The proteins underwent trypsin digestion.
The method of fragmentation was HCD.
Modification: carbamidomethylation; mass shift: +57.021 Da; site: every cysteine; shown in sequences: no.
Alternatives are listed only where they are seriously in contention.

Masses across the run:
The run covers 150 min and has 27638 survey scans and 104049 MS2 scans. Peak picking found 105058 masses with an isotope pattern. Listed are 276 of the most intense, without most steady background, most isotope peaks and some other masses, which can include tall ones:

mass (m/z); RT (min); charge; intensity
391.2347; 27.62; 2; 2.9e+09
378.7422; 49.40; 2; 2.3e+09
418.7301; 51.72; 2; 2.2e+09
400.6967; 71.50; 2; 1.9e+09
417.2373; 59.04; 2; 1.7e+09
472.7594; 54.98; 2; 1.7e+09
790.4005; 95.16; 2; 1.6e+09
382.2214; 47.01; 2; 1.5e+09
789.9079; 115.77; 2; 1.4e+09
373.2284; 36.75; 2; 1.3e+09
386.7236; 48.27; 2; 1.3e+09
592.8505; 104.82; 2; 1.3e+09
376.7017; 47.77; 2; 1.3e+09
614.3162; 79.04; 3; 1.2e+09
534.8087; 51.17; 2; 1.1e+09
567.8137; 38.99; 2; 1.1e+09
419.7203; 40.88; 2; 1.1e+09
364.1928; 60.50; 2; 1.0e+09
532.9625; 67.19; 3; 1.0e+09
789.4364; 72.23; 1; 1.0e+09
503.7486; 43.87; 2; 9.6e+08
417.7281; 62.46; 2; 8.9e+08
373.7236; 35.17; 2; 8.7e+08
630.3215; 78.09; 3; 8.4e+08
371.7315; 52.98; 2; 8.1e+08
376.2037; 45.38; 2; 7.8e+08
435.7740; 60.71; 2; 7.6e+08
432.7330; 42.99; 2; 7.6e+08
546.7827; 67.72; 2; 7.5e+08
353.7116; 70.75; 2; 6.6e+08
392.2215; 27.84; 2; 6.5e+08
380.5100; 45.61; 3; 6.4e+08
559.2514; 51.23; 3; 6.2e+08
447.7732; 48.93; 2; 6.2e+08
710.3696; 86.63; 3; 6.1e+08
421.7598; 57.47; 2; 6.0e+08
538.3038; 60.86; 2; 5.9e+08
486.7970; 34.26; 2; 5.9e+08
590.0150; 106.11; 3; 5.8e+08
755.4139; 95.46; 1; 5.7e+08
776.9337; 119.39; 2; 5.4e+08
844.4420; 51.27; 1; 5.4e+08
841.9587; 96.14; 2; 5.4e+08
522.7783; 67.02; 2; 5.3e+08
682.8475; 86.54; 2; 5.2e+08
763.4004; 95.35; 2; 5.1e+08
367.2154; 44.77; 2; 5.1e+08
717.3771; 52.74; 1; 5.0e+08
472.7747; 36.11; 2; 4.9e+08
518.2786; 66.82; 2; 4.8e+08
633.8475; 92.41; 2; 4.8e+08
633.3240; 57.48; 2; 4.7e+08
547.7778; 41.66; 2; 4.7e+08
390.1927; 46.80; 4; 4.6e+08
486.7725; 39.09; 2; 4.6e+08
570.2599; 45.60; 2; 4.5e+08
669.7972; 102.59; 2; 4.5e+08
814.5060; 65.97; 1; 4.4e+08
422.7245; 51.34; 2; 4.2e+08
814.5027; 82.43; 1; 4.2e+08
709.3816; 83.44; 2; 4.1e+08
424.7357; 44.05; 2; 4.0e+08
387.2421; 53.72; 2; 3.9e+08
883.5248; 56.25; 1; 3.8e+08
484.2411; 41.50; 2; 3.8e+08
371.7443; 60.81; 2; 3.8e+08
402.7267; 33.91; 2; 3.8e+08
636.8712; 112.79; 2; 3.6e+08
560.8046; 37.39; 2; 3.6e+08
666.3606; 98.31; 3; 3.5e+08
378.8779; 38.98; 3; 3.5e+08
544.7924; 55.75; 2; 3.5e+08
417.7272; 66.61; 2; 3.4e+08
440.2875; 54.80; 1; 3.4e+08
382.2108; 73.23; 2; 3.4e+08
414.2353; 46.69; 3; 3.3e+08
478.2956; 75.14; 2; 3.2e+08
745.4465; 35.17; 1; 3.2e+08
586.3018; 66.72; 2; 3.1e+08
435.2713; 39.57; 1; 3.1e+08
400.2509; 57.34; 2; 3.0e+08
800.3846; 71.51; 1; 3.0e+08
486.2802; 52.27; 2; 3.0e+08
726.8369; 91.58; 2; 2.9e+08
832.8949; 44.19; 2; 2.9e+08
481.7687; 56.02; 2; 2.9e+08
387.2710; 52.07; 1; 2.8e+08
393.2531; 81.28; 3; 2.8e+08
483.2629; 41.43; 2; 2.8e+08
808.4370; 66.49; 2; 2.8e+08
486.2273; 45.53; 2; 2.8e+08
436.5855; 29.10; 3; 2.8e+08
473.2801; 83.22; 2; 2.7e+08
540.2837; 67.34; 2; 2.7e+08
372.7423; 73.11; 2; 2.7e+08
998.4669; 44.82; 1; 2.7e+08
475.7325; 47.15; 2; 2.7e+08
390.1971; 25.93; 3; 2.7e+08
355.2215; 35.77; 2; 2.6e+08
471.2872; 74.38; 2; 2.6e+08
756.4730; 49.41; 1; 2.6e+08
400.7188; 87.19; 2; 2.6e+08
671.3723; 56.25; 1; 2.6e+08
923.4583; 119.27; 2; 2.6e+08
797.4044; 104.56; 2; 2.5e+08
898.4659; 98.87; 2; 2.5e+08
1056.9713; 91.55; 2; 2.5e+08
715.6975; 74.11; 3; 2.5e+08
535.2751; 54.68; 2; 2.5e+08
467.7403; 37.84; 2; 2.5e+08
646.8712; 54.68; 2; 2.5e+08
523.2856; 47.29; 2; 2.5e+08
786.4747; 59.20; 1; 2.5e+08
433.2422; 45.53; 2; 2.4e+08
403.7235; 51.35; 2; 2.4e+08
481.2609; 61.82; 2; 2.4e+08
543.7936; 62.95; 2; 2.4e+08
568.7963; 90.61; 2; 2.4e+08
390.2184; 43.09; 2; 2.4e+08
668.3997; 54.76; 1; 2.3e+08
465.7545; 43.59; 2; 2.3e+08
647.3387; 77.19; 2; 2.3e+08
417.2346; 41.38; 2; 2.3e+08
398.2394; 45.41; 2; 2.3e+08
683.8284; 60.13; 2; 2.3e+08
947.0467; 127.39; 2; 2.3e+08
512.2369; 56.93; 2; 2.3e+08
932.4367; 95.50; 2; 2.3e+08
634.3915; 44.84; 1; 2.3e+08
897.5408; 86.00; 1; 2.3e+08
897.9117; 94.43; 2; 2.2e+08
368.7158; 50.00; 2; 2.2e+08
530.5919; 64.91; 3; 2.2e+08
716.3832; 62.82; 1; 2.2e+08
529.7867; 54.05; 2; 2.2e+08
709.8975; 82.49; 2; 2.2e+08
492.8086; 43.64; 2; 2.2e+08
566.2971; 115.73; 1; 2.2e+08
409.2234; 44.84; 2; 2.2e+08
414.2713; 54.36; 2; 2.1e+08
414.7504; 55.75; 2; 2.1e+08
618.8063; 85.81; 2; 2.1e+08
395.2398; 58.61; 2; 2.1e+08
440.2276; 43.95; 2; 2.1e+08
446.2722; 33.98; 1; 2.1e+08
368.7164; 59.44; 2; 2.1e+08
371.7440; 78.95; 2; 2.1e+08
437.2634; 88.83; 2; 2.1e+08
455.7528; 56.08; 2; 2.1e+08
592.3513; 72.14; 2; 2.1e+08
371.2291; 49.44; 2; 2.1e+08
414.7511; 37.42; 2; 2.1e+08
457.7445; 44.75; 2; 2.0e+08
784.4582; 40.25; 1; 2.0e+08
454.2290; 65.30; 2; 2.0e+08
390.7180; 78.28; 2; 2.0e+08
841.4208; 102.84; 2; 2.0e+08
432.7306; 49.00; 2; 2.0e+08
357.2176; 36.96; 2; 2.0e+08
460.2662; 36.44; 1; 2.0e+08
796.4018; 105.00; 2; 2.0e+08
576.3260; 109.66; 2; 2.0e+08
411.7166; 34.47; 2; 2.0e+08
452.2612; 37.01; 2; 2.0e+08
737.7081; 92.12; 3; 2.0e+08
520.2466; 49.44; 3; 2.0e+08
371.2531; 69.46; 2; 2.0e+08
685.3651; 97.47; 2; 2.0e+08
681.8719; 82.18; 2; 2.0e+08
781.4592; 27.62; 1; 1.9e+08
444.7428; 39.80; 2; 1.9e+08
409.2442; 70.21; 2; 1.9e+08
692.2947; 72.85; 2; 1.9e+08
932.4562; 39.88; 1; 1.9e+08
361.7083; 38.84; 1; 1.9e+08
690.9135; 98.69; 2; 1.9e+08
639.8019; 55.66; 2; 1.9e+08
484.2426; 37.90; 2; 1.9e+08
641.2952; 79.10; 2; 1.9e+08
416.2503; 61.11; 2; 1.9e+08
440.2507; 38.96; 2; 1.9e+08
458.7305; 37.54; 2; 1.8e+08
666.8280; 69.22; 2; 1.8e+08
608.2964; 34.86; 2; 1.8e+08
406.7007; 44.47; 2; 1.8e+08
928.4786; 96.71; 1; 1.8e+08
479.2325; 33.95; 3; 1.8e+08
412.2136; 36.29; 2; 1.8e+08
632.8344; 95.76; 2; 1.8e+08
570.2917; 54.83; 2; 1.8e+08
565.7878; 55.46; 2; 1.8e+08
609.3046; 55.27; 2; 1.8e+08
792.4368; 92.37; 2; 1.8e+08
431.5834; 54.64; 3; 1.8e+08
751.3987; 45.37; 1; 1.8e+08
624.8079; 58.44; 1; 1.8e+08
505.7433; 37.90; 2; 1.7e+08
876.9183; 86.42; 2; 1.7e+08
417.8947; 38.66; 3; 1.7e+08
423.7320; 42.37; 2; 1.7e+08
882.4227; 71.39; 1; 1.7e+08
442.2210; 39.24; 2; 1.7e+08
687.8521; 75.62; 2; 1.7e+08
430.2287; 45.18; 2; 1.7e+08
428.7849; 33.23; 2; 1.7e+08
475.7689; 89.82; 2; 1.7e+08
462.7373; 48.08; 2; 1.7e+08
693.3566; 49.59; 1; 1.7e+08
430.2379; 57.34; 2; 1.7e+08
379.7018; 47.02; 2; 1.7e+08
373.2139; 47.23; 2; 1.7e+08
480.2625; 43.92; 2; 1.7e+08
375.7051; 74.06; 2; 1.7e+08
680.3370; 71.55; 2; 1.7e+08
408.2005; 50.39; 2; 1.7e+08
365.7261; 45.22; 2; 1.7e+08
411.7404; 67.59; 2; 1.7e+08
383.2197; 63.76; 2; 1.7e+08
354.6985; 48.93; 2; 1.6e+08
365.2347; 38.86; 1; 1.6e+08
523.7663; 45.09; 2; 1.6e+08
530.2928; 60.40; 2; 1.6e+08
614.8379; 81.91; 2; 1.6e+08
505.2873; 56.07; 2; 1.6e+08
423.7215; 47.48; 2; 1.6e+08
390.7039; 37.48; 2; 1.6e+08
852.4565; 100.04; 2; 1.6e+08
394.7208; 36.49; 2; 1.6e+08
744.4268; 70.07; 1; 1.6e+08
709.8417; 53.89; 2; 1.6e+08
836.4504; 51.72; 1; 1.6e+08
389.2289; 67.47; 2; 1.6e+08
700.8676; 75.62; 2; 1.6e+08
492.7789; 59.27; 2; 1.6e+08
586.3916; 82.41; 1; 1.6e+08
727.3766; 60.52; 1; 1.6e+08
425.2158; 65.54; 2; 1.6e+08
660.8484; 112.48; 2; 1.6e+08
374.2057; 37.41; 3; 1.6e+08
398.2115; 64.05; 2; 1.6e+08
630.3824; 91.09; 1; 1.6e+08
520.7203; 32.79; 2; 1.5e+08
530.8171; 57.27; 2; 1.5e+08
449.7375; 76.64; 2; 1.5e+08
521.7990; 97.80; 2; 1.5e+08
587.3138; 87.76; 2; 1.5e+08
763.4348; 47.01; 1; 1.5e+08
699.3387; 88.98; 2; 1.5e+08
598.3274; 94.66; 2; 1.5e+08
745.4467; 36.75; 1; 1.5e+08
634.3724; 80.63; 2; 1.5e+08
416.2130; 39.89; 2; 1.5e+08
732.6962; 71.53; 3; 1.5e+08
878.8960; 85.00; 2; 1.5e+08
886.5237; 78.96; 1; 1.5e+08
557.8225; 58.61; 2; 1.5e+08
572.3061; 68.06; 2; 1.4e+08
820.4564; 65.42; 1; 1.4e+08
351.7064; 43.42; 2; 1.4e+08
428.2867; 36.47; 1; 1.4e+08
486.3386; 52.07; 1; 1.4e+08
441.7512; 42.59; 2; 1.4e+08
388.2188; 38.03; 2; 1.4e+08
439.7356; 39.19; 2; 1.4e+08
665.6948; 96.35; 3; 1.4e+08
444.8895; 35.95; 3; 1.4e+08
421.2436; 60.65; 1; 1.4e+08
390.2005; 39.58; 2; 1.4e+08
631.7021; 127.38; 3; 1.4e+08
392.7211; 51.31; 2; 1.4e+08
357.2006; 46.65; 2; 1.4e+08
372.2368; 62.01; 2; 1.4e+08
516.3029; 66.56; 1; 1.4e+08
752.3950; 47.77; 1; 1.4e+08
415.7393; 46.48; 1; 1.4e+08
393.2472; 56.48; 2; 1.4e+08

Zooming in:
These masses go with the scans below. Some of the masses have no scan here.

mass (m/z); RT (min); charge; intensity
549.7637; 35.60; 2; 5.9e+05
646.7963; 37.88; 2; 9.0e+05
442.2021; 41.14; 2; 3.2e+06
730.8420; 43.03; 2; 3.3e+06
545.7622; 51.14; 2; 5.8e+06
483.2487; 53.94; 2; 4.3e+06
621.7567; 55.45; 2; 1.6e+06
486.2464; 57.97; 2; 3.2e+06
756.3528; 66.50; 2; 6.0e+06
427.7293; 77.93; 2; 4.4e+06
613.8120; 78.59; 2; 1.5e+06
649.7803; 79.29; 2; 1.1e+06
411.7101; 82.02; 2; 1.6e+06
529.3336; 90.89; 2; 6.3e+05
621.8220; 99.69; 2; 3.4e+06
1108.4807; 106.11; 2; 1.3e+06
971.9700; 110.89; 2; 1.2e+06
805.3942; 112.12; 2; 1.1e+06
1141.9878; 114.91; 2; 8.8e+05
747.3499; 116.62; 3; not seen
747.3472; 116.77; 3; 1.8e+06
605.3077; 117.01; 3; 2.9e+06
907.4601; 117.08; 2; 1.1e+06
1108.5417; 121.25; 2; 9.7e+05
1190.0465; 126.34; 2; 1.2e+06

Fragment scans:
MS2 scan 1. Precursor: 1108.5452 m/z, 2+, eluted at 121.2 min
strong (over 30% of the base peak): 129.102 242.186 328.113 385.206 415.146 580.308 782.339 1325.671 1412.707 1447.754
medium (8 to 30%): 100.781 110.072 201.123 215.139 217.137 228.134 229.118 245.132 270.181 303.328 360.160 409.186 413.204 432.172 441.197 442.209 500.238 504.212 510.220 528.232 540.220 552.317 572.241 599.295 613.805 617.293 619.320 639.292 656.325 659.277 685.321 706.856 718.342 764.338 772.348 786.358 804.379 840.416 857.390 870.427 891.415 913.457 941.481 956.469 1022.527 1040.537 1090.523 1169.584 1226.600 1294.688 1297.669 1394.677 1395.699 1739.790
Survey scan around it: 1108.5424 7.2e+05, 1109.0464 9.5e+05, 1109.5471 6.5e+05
Fragment matches: y7 at 804.379; y8 +S at 891.415; b2 +LS at 201.123; b5 +LHE at 580.308; b7 +PY at 840.416; b8 +T at 941.481; b9 +V at 1040.537; b10 +E at 1169.584; b11 +G at 1226.600; b11 2+ at 613.805; b12 +V at 1325.671; b13 +S at 1412.707; b13 2+ at 706.856; y2-H2O at 215.139; b9-H2O at 1022.527; b13-H2O at 1394.677; a5 at 552.317; int PDD at 328.113; int DLM at 360.160; int VEGV at 385.206; int SPDD at 415.146; int PDDL at 441.197; int PDDLM at 572.241; int PDDLML at 685.321; H immonium at 110.072
Sequence: LSLHEPYTVEGVSPDDLMLT
Posterior probability: 99%

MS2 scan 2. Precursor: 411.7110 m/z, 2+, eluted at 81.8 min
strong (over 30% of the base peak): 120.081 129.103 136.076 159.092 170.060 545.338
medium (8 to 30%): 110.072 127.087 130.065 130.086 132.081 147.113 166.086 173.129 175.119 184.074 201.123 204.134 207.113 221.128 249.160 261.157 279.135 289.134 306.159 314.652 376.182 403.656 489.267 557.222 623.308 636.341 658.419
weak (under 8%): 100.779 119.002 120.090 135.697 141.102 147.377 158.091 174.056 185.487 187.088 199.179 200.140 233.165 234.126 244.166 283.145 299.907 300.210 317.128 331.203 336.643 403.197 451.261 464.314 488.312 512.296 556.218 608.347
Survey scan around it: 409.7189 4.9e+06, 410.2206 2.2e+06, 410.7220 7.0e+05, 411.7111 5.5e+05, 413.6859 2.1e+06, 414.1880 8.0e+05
Fragment matches: y1 +K at 147.113; y2 +G at 204.134; y3 +G at 261.157; y4 +D at 376.182; y5 +L at 489.267; y6 +F at 636.341; y1-H2O at 129.103; y1-NH3 at 130.086; a2 at 306.159; precursor-NH3 2+ at 403.197; F immonium at 120.081; W immonium at 159.092
Sequence: WFLDGGK
Posterior probability: 99%

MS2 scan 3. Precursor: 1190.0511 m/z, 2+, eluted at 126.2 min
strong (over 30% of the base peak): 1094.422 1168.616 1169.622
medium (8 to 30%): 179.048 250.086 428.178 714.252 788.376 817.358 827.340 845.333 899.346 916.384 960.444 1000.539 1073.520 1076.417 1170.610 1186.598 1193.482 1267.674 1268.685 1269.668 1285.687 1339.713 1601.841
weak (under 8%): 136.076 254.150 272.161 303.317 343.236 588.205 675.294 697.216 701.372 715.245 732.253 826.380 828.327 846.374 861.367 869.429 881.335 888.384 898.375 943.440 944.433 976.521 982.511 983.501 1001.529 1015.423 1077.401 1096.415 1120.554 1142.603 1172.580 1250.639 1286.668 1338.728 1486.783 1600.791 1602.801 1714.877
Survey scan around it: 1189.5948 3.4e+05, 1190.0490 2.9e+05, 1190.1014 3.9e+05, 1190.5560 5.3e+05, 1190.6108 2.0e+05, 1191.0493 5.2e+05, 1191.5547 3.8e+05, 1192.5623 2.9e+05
Fragment matches: y1 +C at 179.048; y2 +A at 250.086; y10 at 1094.422; y11 +V at 1193.482; b10 at 1000.539; b11 +W at 1186.598; b12 +V at 1285.687; y10-H2O at 1076.417; y10-NH3 at 1077.401; b9-H2O at 869.429; b10-H2O at 982.511; b10-NH3 at 983.501; b11-H2O at 1168.616; b12-H2O at 1267.674; int SLA-H2O at 254.150; int SLA at 272.161; int PSNE at 428.178; int PSNEC at 588.205; b11-H2O 13C at 1169.622; b12-H2O 13C at 1268.685
Sequence: VILDTGSSNLWVPSNECGSLAC
Posterior probability: 60%

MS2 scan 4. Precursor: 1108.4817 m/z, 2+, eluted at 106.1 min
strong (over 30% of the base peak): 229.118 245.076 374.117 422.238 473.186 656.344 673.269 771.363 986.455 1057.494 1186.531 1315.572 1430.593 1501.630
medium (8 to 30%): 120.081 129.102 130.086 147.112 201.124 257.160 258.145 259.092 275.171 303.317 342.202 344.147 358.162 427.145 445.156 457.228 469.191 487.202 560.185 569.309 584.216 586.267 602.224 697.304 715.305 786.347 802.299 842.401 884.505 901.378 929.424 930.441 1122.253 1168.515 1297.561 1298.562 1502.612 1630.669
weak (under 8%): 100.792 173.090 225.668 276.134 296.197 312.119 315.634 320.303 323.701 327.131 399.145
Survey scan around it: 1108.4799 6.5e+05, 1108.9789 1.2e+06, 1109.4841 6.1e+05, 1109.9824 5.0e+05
Fragment matches: y1 +K at 147.112; y2 +Q at 275.171; y3 +F at 422.238; y4 +F at 569.309; y5 +S at 656.344; y6 +D at 771.363; y7 +A at 842.401; y8 +S at 929.424; y9 +G at 986.455; y10 +A at 1057.494; y11 +E at 1186.531; y12 +E at 1315.572; y13 +D at 1430.593; y14 +A at 1501.630; y15 +E at 1630.669; b2 +LD at 229.118; b3 +I at 342.202; b4 +D at 457.228; b5 +E at 586.267; b6 +E at 715.305; b7 +A at 786.347; b8 +D at 901.378; y1-H2O at 129.102; y1-NH3 at 130.086; y2-H2O at 257.160; y2-NH3 at 258.145; y11-H2O at 1168.515; y12-H2O at 1297.561; y12-NH3 at 1298.562; b6-H2O at 697.304; a2 at 201.124; int DE at 245.076; int EE at 259.092; int FQ at 276.134; int DID at 344.147; int IDE at 358.162; int DEE at 374.117; int DEEA at 445.156; int DIDE at 473.186; int IDEE at 487.202; F immonium at 120.081
Sequence: LDIDEEADEEAGSADSFFQK
Posterior probability: 99%

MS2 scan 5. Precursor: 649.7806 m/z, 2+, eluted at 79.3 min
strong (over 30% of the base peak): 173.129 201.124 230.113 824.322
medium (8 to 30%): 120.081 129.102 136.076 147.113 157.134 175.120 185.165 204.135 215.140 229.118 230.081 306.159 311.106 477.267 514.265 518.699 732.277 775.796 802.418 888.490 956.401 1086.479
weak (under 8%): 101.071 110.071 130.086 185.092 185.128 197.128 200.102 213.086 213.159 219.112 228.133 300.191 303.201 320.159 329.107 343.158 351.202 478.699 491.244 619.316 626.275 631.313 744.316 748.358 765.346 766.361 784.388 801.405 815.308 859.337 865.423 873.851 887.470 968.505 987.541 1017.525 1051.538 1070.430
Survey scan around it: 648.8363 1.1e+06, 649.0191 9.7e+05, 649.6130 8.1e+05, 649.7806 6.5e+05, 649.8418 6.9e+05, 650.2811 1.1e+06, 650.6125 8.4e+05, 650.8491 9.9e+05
Fragment matches: y1 +K at 147.113; y3 +GF at 351.202; y4 +Y at 514.265; y6 +DD at 744.316; y7 +D at 859.337; y8 +P at 956.401; y8 2+ at 478.699; y9 +N at 1070.430; b2 +DI at 229.118; b3 +N at 343.158; y1-H2O at 129.102; y1-NH3 at 130.086; a2 at 201.124; F immonium at 120.081; Y immonium at 136.076
Sequence: DINPDDDYGFK
Posterior probability: 99%

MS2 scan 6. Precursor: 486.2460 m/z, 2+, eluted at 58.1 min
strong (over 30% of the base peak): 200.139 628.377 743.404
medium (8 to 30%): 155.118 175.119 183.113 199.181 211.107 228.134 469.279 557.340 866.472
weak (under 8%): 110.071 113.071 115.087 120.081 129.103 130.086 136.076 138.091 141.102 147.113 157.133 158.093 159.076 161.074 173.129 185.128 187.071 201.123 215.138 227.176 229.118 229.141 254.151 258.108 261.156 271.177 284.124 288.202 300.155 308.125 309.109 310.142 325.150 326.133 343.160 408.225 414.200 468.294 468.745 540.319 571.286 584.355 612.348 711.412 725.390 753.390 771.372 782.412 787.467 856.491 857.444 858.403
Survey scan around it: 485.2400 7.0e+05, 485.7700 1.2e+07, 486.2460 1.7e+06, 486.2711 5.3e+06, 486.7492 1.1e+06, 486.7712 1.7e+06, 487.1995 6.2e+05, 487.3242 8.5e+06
Fragment matches: y1 +K at 147.113; y2 +N at 261.156; y3 +F at 408.225; y4 +Y at 571.286; y6 +AE at 771.372; y7 +S at 858.403; b2 +LS at 201.123; y1-H2O at 129.103; y1-NH3 at 130.086; b2-H2O at 183.113; b3-H2O at 254.151; a2 at 173.129; F immonium at 120.081; Y immonium at 136.076
Sequence: LSAEYFNK
Posterior probability: 90%

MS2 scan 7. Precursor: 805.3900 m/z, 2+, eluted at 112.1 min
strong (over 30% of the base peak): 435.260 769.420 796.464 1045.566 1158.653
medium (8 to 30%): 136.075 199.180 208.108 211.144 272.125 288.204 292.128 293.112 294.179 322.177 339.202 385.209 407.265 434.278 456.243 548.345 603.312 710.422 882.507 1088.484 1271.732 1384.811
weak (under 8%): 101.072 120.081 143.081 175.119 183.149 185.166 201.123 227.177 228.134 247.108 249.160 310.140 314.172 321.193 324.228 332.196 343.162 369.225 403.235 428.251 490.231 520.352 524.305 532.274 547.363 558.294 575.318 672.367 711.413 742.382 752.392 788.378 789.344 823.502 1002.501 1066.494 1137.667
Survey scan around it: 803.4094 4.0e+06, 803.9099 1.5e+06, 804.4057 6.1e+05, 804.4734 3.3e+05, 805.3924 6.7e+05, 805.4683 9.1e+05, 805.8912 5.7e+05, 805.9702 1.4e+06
Fragment matches: y2 +QY at 310.140; b9 at 789.344; b12 +IAD at 1088.484; y2-H2O at 292.128; y2-NH3 at 293.112; Q immonium at 101.072; Y immonium at 136.075
Sequence: SGSAADTQAIADIVQY
Posterior probability: 55%

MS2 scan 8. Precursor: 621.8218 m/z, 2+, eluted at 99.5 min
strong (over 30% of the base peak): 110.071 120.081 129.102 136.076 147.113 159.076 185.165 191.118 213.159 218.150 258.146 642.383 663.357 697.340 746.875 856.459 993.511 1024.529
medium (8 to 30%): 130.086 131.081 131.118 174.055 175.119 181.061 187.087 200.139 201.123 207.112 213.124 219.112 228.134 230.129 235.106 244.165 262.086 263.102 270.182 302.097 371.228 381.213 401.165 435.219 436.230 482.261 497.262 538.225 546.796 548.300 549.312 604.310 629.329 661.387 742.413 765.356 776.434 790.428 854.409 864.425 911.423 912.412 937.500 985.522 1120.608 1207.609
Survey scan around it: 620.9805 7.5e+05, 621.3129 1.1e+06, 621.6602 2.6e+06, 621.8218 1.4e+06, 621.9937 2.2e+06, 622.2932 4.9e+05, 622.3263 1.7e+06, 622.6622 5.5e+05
Fragment matches: y1 +K at 147.113; y4 +NSS at 435.219; y5 +L at 548.300; y6 +L at 661.387; y7 +E at 790.428; y8 +F at 937.500; y9 +S at 1024.529; b2 +AF at 219.112; y1-H2O at 129.102; y1-NH3 at 130.086; a2 at 191.118; F immonium at 120.081
Sequence: AFSFELLNSSK
Posterior probability: 99%

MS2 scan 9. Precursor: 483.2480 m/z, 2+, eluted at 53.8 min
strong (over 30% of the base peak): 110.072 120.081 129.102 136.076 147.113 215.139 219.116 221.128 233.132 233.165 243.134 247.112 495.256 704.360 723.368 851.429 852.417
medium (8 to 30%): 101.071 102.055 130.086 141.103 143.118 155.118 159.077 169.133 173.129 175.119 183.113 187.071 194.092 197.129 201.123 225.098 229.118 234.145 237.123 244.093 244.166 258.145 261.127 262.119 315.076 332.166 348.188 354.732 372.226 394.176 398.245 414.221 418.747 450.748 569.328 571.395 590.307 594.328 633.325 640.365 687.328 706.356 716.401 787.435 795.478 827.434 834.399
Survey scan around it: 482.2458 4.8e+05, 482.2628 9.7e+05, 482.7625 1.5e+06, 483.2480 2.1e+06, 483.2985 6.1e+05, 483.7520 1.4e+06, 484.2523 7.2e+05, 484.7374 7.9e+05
Fragment matches: y1 +K at 147.113; y2 +S at 234.145; y3 +N at 348.188; y4 +F at 495.256; y5 +V at 594.328; y6 +E at 723.368; y7 +E at 852.417; b2 +LE at 243.134; y1-H2O at 129.102; y1-NH3 at 130.086; y7-H2O at 834.399; a2 at 215.139; E immonium at 102.055; F immonium at 120.081
Sequence: LEEVFNSK
Posterior probability: 99%

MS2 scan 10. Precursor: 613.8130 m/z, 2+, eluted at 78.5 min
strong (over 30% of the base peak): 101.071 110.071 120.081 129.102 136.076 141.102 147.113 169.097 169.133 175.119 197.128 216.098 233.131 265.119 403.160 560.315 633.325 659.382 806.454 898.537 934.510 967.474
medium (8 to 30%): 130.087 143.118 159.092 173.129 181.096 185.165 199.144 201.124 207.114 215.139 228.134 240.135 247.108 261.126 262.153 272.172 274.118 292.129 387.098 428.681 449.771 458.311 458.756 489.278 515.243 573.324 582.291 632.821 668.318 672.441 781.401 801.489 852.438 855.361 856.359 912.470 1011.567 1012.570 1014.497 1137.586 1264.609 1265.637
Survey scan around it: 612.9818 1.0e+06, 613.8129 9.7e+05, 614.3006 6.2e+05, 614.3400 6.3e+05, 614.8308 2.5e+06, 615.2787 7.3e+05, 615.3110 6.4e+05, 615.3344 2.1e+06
Fragment matches: y1 +R at 175.119; y2 +S at 262.153; y4 +NI at 489.278; y5 +A at 560.315; y6 +V at 659.382; y7 +F at 806.454; y8 +Q at 934.510; y8-H2O 2+ at 458.756; b3-H2O at 403.160; a2 at 265.119; Q immonium at 101.071; F immonium at 120.081; Y immonium at 136.076
Sequence: EYQFVANISR
Posterior probability: 99%

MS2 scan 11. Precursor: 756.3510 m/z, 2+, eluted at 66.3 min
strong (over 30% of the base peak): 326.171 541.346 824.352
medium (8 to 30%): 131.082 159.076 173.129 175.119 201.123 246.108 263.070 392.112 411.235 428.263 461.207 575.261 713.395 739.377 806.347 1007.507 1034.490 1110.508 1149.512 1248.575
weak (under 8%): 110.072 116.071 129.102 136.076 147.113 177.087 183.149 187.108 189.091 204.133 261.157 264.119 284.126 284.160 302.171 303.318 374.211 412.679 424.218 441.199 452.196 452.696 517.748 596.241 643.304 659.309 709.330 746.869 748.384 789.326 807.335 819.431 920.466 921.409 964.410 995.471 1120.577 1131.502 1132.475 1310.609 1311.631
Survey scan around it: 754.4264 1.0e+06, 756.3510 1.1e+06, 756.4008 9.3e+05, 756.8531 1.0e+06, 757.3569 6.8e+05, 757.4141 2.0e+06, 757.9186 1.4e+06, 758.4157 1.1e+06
Fragment matches: y1 +K at 147.113; y7 at 748.384; y8 +A at 819.431; y9 +T at 920.466; y10 +S at 1007.507; y11 +I at 1120.577; b2 +M[Oxidation]D at 263.070; b3 +E at 392.112; y1-H2O at 129.102; b4-CH4SO at 441.199
Sequence: M[Oxidation]DEISTALAENSSK
Posterior probability: 90%

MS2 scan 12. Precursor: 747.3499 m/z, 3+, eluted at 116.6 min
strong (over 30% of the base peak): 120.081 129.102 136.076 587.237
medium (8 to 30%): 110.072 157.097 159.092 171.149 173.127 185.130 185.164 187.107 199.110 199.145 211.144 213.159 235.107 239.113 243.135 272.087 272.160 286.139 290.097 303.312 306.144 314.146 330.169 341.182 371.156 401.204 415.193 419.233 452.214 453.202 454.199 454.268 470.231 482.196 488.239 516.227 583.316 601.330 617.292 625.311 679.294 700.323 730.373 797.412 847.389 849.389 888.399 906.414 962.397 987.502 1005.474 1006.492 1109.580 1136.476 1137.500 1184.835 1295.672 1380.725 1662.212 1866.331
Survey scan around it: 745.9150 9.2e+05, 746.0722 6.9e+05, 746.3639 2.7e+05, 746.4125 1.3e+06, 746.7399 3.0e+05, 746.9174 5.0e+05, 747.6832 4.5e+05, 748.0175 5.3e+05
Fragment matches: y3 +HAS at 314.146; y4 +T at 415.193; y6 +GD at 587.237; y7 +L at 700.323; y8 +F at 847.389; y11 +SSD at 1136.476; b2 +GV at 157.097; b9 at 906.414; b10 +V at 1005.474; y10-H2O 2+ at 516.227; b9-H2O at 888.399; a2 at 129.102; int VV-CO at 171.149; int VL-CO at 185.164; int VS at 187.107; int VV at 199.145; int VL at 213.159; int TH at 239.113; int SSD-H2O at 272.087; int DAV at 286.139; int SSD at 290.097; H immonium at 110.072; F immonium at 120.081; Y immonium at 136.076
Sequence: GVLGYTEDAVVSSDFLGDTHAS
Posterior probability: 90%

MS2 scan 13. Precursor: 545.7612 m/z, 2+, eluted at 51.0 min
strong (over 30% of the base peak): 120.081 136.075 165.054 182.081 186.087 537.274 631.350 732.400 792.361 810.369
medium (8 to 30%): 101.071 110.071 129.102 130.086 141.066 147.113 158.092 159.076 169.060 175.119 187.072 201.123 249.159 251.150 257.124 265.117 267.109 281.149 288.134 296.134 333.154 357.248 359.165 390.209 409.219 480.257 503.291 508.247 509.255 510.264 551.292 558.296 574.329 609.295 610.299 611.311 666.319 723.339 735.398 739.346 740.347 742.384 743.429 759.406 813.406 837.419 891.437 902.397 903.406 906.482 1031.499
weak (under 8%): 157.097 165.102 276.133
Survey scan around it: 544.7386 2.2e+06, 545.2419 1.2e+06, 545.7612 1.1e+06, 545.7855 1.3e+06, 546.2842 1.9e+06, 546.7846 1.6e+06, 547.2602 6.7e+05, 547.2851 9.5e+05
Fragment matches: y1 +Y at 182.081; y2 +V at 281.149; b2 +TG at 159.076; b3 +H at 296.134; b4 +I at 409.219; b5 +A at 480.257; b6 +A at 551.292; b7 +D at 666.319; b8 +G at 723.339; b9 +S at 810.369; b2-H2O at 141.066; b9-H2O at 792.361; b10-H2O at 891.437; H immonium at 110.071; Y immonium at 136.075
Sequence: TGHIAADGSVY
Posterior probability: 99%

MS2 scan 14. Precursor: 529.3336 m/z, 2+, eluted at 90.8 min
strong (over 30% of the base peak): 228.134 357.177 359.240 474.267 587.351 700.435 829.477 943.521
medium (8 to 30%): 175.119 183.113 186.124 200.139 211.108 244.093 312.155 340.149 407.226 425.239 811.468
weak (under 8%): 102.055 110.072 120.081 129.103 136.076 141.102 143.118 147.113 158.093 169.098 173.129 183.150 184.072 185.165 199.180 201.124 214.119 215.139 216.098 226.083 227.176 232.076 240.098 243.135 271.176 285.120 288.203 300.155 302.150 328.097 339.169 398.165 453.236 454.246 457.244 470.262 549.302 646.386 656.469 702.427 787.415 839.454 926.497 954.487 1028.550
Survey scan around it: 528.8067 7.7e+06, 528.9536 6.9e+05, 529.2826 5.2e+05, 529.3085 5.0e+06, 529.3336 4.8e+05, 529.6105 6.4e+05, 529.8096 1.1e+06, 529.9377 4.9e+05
Fragment matches: nothing assigned
Sequence: unassigned

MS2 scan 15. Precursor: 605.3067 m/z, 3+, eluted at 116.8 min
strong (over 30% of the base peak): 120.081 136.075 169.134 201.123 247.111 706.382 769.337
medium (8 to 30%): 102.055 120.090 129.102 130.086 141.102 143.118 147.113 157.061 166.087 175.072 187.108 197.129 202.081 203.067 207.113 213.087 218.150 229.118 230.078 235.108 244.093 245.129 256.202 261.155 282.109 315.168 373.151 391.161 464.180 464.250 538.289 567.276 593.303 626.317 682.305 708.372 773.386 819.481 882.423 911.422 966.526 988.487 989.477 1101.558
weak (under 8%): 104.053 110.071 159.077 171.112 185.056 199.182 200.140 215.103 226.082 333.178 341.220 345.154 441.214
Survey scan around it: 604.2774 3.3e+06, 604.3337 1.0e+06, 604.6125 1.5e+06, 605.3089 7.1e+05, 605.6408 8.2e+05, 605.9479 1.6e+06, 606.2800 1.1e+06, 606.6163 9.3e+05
Fragment matches: y1 +K at 147.113; y2 +N at 261.155; y5 +HID at 626.317; y6 +F at 773.386; y8 +SQ at 988.487; y9 +L at 1101.558; y12 2+ +SNI at 708.372; b2 +DS at 203.067; y1-H2O at 129.102; y1-NH3 at 130.086; b2-H2O at 185.056; b3-H2O at 282.109; a2 at 175.072; int SNI at 315.168; int NIL at 341.220; H immonium at 110.071; F immonium at 120.081
Sequence: DSPVSNILSQFHIDNK
Posterior probability: 99%

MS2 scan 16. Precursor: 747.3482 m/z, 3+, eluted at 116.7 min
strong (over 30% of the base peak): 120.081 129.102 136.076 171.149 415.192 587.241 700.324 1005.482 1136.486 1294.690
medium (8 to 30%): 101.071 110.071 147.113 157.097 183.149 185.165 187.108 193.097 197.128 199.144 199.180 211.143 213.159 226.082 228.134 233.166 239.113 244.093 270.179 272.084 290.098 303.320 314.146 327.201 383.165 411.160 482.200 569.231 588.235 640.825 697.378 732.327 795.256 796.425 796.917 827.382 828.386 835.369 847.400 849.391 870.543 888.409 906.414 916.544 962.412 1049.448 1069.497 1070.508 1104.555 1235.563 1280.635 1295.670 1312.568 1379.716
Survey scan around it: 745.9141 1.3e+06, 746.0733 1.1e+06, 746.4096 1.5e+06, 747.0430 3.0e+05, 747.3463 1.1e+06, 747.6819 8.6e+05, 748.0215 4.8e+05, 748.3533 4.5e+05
Same precursor as scan 12 and at about the same time. The peaks in common include scan 12's b9, b10, y3, y4, y6, y7, y8 and y11.
Fragment matches: y3 +HAS at 314.146; y4 +T at 415.192; y6 +GD at 587.241; y7 +L at 700.324; y8 +F at 847.400; y9 +D at 962.412; y10 +S at 1049.448; y11 +S at 1136.486; y12 +V at 1235.563; b2 +GV at 157.097; b3 +L at 270.179; b4 +G at 327.201; b8 at 835.369; b9 +A at 906.414; b10 +V at 1005.482; b11 +V at 1104.555; y6-H2O at 569.231; b9-H2O at 888.409; a2 at 129.102; int VV-CO at 171.149; int VL-CO at 185.165; int VS at 187.108; int VV at 199.144; int VL at 213.159; int TH at 239.113; int SSD at 290.098; int GDTH at 411.160; H immonium at 110.071; F immonium at 120.081; Y immonium at 136.076
Sequence: GVLGYTEDAVVSSDFLGDTHAS
Posterior probability: 99%

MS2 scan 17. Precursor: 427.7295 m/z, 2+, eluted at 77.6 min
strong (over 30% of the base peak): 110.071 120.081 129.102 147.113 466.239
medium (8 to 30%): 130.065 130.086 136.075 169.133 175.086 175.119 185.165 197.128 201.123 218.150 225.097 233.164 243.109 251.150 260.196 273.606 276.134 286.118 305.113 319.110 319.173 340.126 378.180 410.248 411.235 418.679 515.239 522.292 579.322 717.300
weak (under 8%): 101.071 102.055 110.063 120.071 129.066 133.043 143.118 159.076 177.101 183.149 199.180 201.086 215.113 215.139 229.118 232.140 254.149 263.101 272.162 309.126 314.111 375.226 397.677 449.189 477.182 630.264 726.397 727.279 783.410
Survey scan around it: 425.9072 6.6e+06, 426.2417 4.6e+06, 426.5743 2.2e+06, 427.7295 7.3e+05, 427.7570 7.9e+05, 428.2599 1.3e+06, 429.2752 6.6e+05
Fragment matches: y1 +R at 175.119; y2 +G at 232.140; y3 +S at 319.173; y4 +F at 466.239; y5 +L at 579.322; y6 +F at 726.397; y7 +G at 783.410; b2 +AG at 129.066; b3 +F at 276.134; y2-NH3 at 215.113; a2 at 101.071; F immonium at 120.081
Sequence: AGFLFSGR
Posterior probability: 99%

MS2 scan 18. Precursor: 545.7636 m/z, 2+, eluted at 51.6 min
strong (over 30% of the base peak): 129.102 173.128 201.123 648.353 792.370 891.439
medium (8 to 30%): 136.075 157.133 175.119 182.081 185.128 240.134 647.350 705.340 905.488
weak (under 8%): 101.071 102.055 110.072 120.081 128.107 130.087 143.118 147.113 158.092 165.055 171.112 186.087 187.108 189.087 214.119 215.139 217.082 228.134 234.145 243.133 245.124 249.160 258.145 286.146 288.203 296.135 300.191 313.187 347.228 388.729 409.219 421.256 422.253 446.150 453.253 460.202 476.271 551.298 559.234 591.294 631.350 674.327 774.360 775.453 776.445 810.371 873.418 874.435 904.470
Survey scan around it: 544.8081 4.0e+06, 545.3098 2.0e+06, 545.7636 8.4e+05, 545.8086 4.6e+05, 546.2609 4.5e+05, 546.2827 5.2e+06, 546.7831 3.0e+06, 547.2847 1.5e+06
Same precursor as scan 13. Shared peaks include that scan's b3, b4, b6, b9 and y1.
Fragment matches: y1 +Y at 182.081; b3 +TGH at 296.135; b4 +I at 409.219; b6 +AA at 551.298; b9 +DGS at 810.371; b9-H2O at 792.370; H immonium at 110.072; Y immonium at 136.075
Sequence: TGHIAADGSVY
Posterior probability: 65%

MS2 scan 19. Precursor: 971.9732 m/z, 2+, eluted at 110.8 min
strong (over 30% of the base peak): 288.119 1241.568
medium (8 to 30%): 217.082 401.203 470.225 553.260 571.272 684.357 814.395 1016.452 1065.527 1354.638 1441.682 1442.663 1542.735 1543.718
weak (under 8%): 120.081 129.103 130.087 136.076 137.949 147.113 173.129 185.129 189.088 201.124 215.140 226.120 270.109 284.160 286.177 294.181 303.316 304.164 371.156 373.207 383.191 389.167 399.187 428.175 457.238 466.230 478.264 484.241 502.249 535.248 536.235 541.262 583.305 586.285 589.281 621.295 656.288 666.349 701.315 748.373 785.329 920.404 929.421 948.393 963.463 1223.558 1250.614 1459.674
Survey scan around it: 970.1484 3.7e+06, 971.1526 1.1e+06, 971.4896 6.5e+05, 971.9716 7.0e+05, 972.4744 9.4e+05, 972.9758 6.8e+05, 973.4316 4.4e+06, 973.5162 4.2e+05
Fragment matches: y1 +K at 147.113; y2 +F at 294.181; y3 +Y at 457.238; y4 +E at 586.285; y5 +D at 701.315; y6 +I at 814.395; y7 +D at 929.421; y8 +S at 1016.452; y10 +PQ at 1241.568; y10 2+ at 621.295; y11 +L at 1354.638; y12 +S at 1441.682; y13 +T at 1542.735; b2 +SE at 217.082; b3 +A at 288.119; b4 +L at 401.203; b5 +T at 502.249; b6 +S at 589.281; y1-H2O at 129.103; y1-NH3 at 130.087; y10-H2O at 1223.558; b3-H2O at 270.109; b4-H2O at 383.191; b5-H2O at 484.241; b6-H2O at 571.272; b7-H2O at 684.357; a2 at 189.088; a4 at 373.207; precursor-NH3 2+ at 963.463; int SL-CO at 173.129; int AL at 185.129; int SL at 201.124; int LT at 215.140; int PQ at 226.120; int ALT at 286.177; int PQSD at 428.175; int PQSDI at 541.262; int PQSDID at 656.288; F immonium at 120.081; Y immonium at 136.076
Sequence: SEALTSLPQSDIDEYFK
Posterior probability: 99%

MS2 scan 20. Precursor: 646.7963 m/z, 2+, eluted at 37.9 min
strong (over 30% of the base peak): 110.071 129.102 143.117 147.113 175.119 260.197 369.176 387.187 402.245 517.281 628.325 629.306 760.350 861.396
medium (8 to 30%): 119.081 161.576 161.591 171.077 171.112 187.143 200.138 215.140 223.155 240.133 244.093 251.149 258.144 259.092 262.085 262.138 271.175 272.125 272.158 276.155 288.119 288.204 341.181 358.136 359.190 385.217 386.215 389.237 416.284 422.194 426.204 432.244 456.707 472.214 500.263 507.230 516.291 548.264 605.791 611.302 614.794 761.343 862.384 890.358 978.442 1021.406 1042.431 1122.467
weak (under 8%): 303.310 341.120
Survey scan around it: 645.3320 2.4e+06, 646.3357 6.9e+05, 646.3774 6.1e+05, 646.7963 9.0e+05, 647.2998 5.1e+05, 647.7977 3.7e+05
Fragment matches: y1 +K at 147.113; y2 +E at 276.155; y5 +NAS at 548.264; y7 +PD at 760.350; y8 +T at 861.396; y9 +C at 1021.406; y10 +T at 1122.467; b2 +GL at 171.112; b3 +T at 272.158; y1-H2O at 129.102; y2-H2O at 258.144; y8-H2O 2+ at 422.194; a2 at 143.117; int ASE at 288.119
Sequence: GLTCTPDNASEK
Posterior probability: 99%

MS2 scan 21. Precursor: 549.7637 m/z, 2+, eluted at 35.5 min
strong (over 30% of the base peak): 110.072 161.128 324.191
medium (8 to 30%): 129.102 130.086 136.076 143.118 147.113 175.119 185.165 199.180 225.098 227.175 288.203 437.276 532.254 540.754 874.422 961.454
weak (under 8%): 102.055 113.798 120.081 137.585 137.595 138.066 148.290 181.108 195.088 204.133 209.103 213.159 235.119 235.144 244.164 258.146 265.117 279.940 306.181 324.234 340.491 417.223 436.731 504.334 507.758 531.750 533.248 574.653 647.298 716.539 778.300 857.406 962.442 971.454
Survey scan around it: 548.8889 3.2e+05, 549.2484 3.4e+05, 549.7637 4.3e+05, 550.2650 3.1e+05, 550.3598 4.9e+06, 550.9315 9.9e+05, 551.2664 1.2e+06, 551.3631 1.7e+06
Fragment matches: y1 +R at 175.119; y2 +I at 288.203; y5 +DDE at 647.298; y7 +NI at 874.422; y8 +S at 961.454; b2 +HS at 225.098; y7-NH3 at 857.406; precursor-H2O 2+ at 540.754; E immonium at 102.055; H immonium at 110.072
Sequence: HSNIDDEIR
Posterior probability: 90%

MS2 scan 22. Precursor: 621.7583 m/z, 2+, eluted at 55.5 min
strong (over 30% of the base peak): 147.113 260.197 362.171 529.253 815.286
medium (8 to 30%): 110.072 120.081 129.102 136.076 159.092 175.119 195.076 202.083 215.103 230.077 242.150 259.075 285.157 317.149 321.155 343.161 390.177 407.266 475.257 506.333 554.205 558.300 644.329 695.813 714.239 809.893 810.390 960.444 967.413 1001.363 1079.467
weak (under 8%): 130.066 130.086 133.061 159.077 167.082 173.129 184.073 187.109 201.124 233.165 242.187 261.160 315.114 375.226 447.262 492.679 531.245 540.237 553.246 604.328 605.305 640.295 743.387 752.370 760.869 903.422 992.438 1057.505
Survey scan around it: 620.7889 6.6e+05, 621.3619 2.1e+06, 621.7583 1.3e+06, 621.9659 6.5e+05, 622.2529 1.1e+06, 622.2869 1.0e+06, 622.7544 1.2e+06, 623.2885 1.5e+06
Fragment matches: y1 +K at 147.113; y4 +SCC at 554.205; y5 +C at 714.239; y6 +T at 815.286; y7 +W at 1001.363; b3 +AGI at 242.150; y1-H2O at 129.102; y1-NH3 at 130.086; W immonium at 159.092
Sequence: AGIWTCSCCK
Posterior probability: 99%

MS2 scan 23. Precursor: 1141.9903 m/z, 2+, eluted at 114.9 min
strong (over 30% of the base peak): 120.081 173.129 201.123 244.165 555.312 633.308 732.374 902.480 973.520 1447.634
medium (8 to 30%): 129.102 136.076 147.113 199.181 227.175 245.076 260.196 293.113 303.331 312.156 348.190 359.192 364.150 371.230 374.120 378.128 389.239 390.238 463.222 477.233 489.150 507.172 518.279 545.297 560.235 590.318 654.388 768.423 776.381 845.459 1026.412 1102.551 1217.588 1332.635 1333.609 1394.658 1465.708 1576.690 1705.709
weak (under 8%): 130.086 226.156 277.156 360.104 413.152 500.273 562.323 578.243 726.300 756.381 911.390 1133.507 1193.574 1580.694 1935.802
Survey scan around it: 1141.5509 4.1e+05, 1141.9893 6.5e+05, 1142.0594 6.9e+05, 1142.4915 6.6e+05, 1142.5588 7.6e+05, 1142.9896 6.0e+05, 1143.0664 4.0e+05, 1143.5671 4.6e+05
Fragment matches: y1 +K at 147.113; y2 +L at 260.196; y3 +E at 389.239; y4 +E at 518.279; y5 +D at 633.308; y6 +V at 732.374; y7 +L at 845.459; y8 +G at 902.480; y9 +A at 973.520; y10 +E at 1102.551; y11 +D at 1217.588; y13 +DD at 1447.634; y14 +E at 1576.690; y15 +E at 1705.709; y17 +DD at 1935.802; b2 +SL at 201.123; b3 +F at 348.190; b4 +D at 463.222; b5 +D at 578.243; y1-H2O at 129.102; y1-NH3 at 130.086; y3-H2O at 371.230; y4-H2O at 500.273; b5-H2O at 560.235; a2 at 173.129; int DE at 245.076; int DDE at 360.104; int DEE at 374.120; int FDD at 378.128; int FDDE at 507.172; F immonium at 120.081
Sequence: SLFDDEEDDDEAGLVDEELK
Posterior probability: 99%

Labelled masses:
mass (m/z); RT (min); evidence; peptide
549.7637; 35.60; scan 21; HSNIDDEIR
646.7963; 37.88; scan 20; GLTCTPDNASEK
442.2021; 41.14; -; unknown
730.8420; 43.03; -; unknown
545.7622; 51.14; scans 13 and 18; TGHIAADGSVY
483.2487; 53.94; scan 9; LEEVFNSK
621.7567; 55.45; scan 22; AGIWTCSCCK
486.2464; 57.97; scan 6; LSAEYFNK
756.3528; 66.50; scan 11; M[Oxidation]DEISTALAENSSK
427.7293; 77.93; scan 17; AGFLFSGR
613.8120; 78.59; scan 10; EYQFVANISR
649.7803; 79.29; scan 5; DINPDDDYGFK
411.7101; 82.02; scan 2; WFLDGGK
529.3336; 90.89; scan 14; unknown
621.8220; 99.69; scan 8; AFSFELLNSSK
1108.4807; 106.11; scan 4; LDIDEEADEEAGSADSFFQK
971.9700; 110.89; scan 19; SEALTSLPQSDIDEYFK
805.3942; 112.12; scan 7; SGSAADTQAIADIVQY (uncertain)
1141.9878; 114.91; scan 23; SLFDDEEDDDEAGLVDEELK
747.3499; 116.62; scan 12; GVLGYTEDAVVSSDFLGDTHAS
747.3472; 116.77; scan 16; GVLGYTEDAVVSSDFLGDTHAS
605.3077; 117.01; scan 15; DSPVSNILSQFHIDNK
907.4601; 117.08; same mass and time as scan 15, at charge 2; DSPVSNILSQFHIDNK
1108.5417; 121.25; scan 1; LSLHEPYTVEGVSPDDLMLT
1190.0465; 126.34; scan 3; VILDTGSSNLWVPSNECGSLAC (uncertain)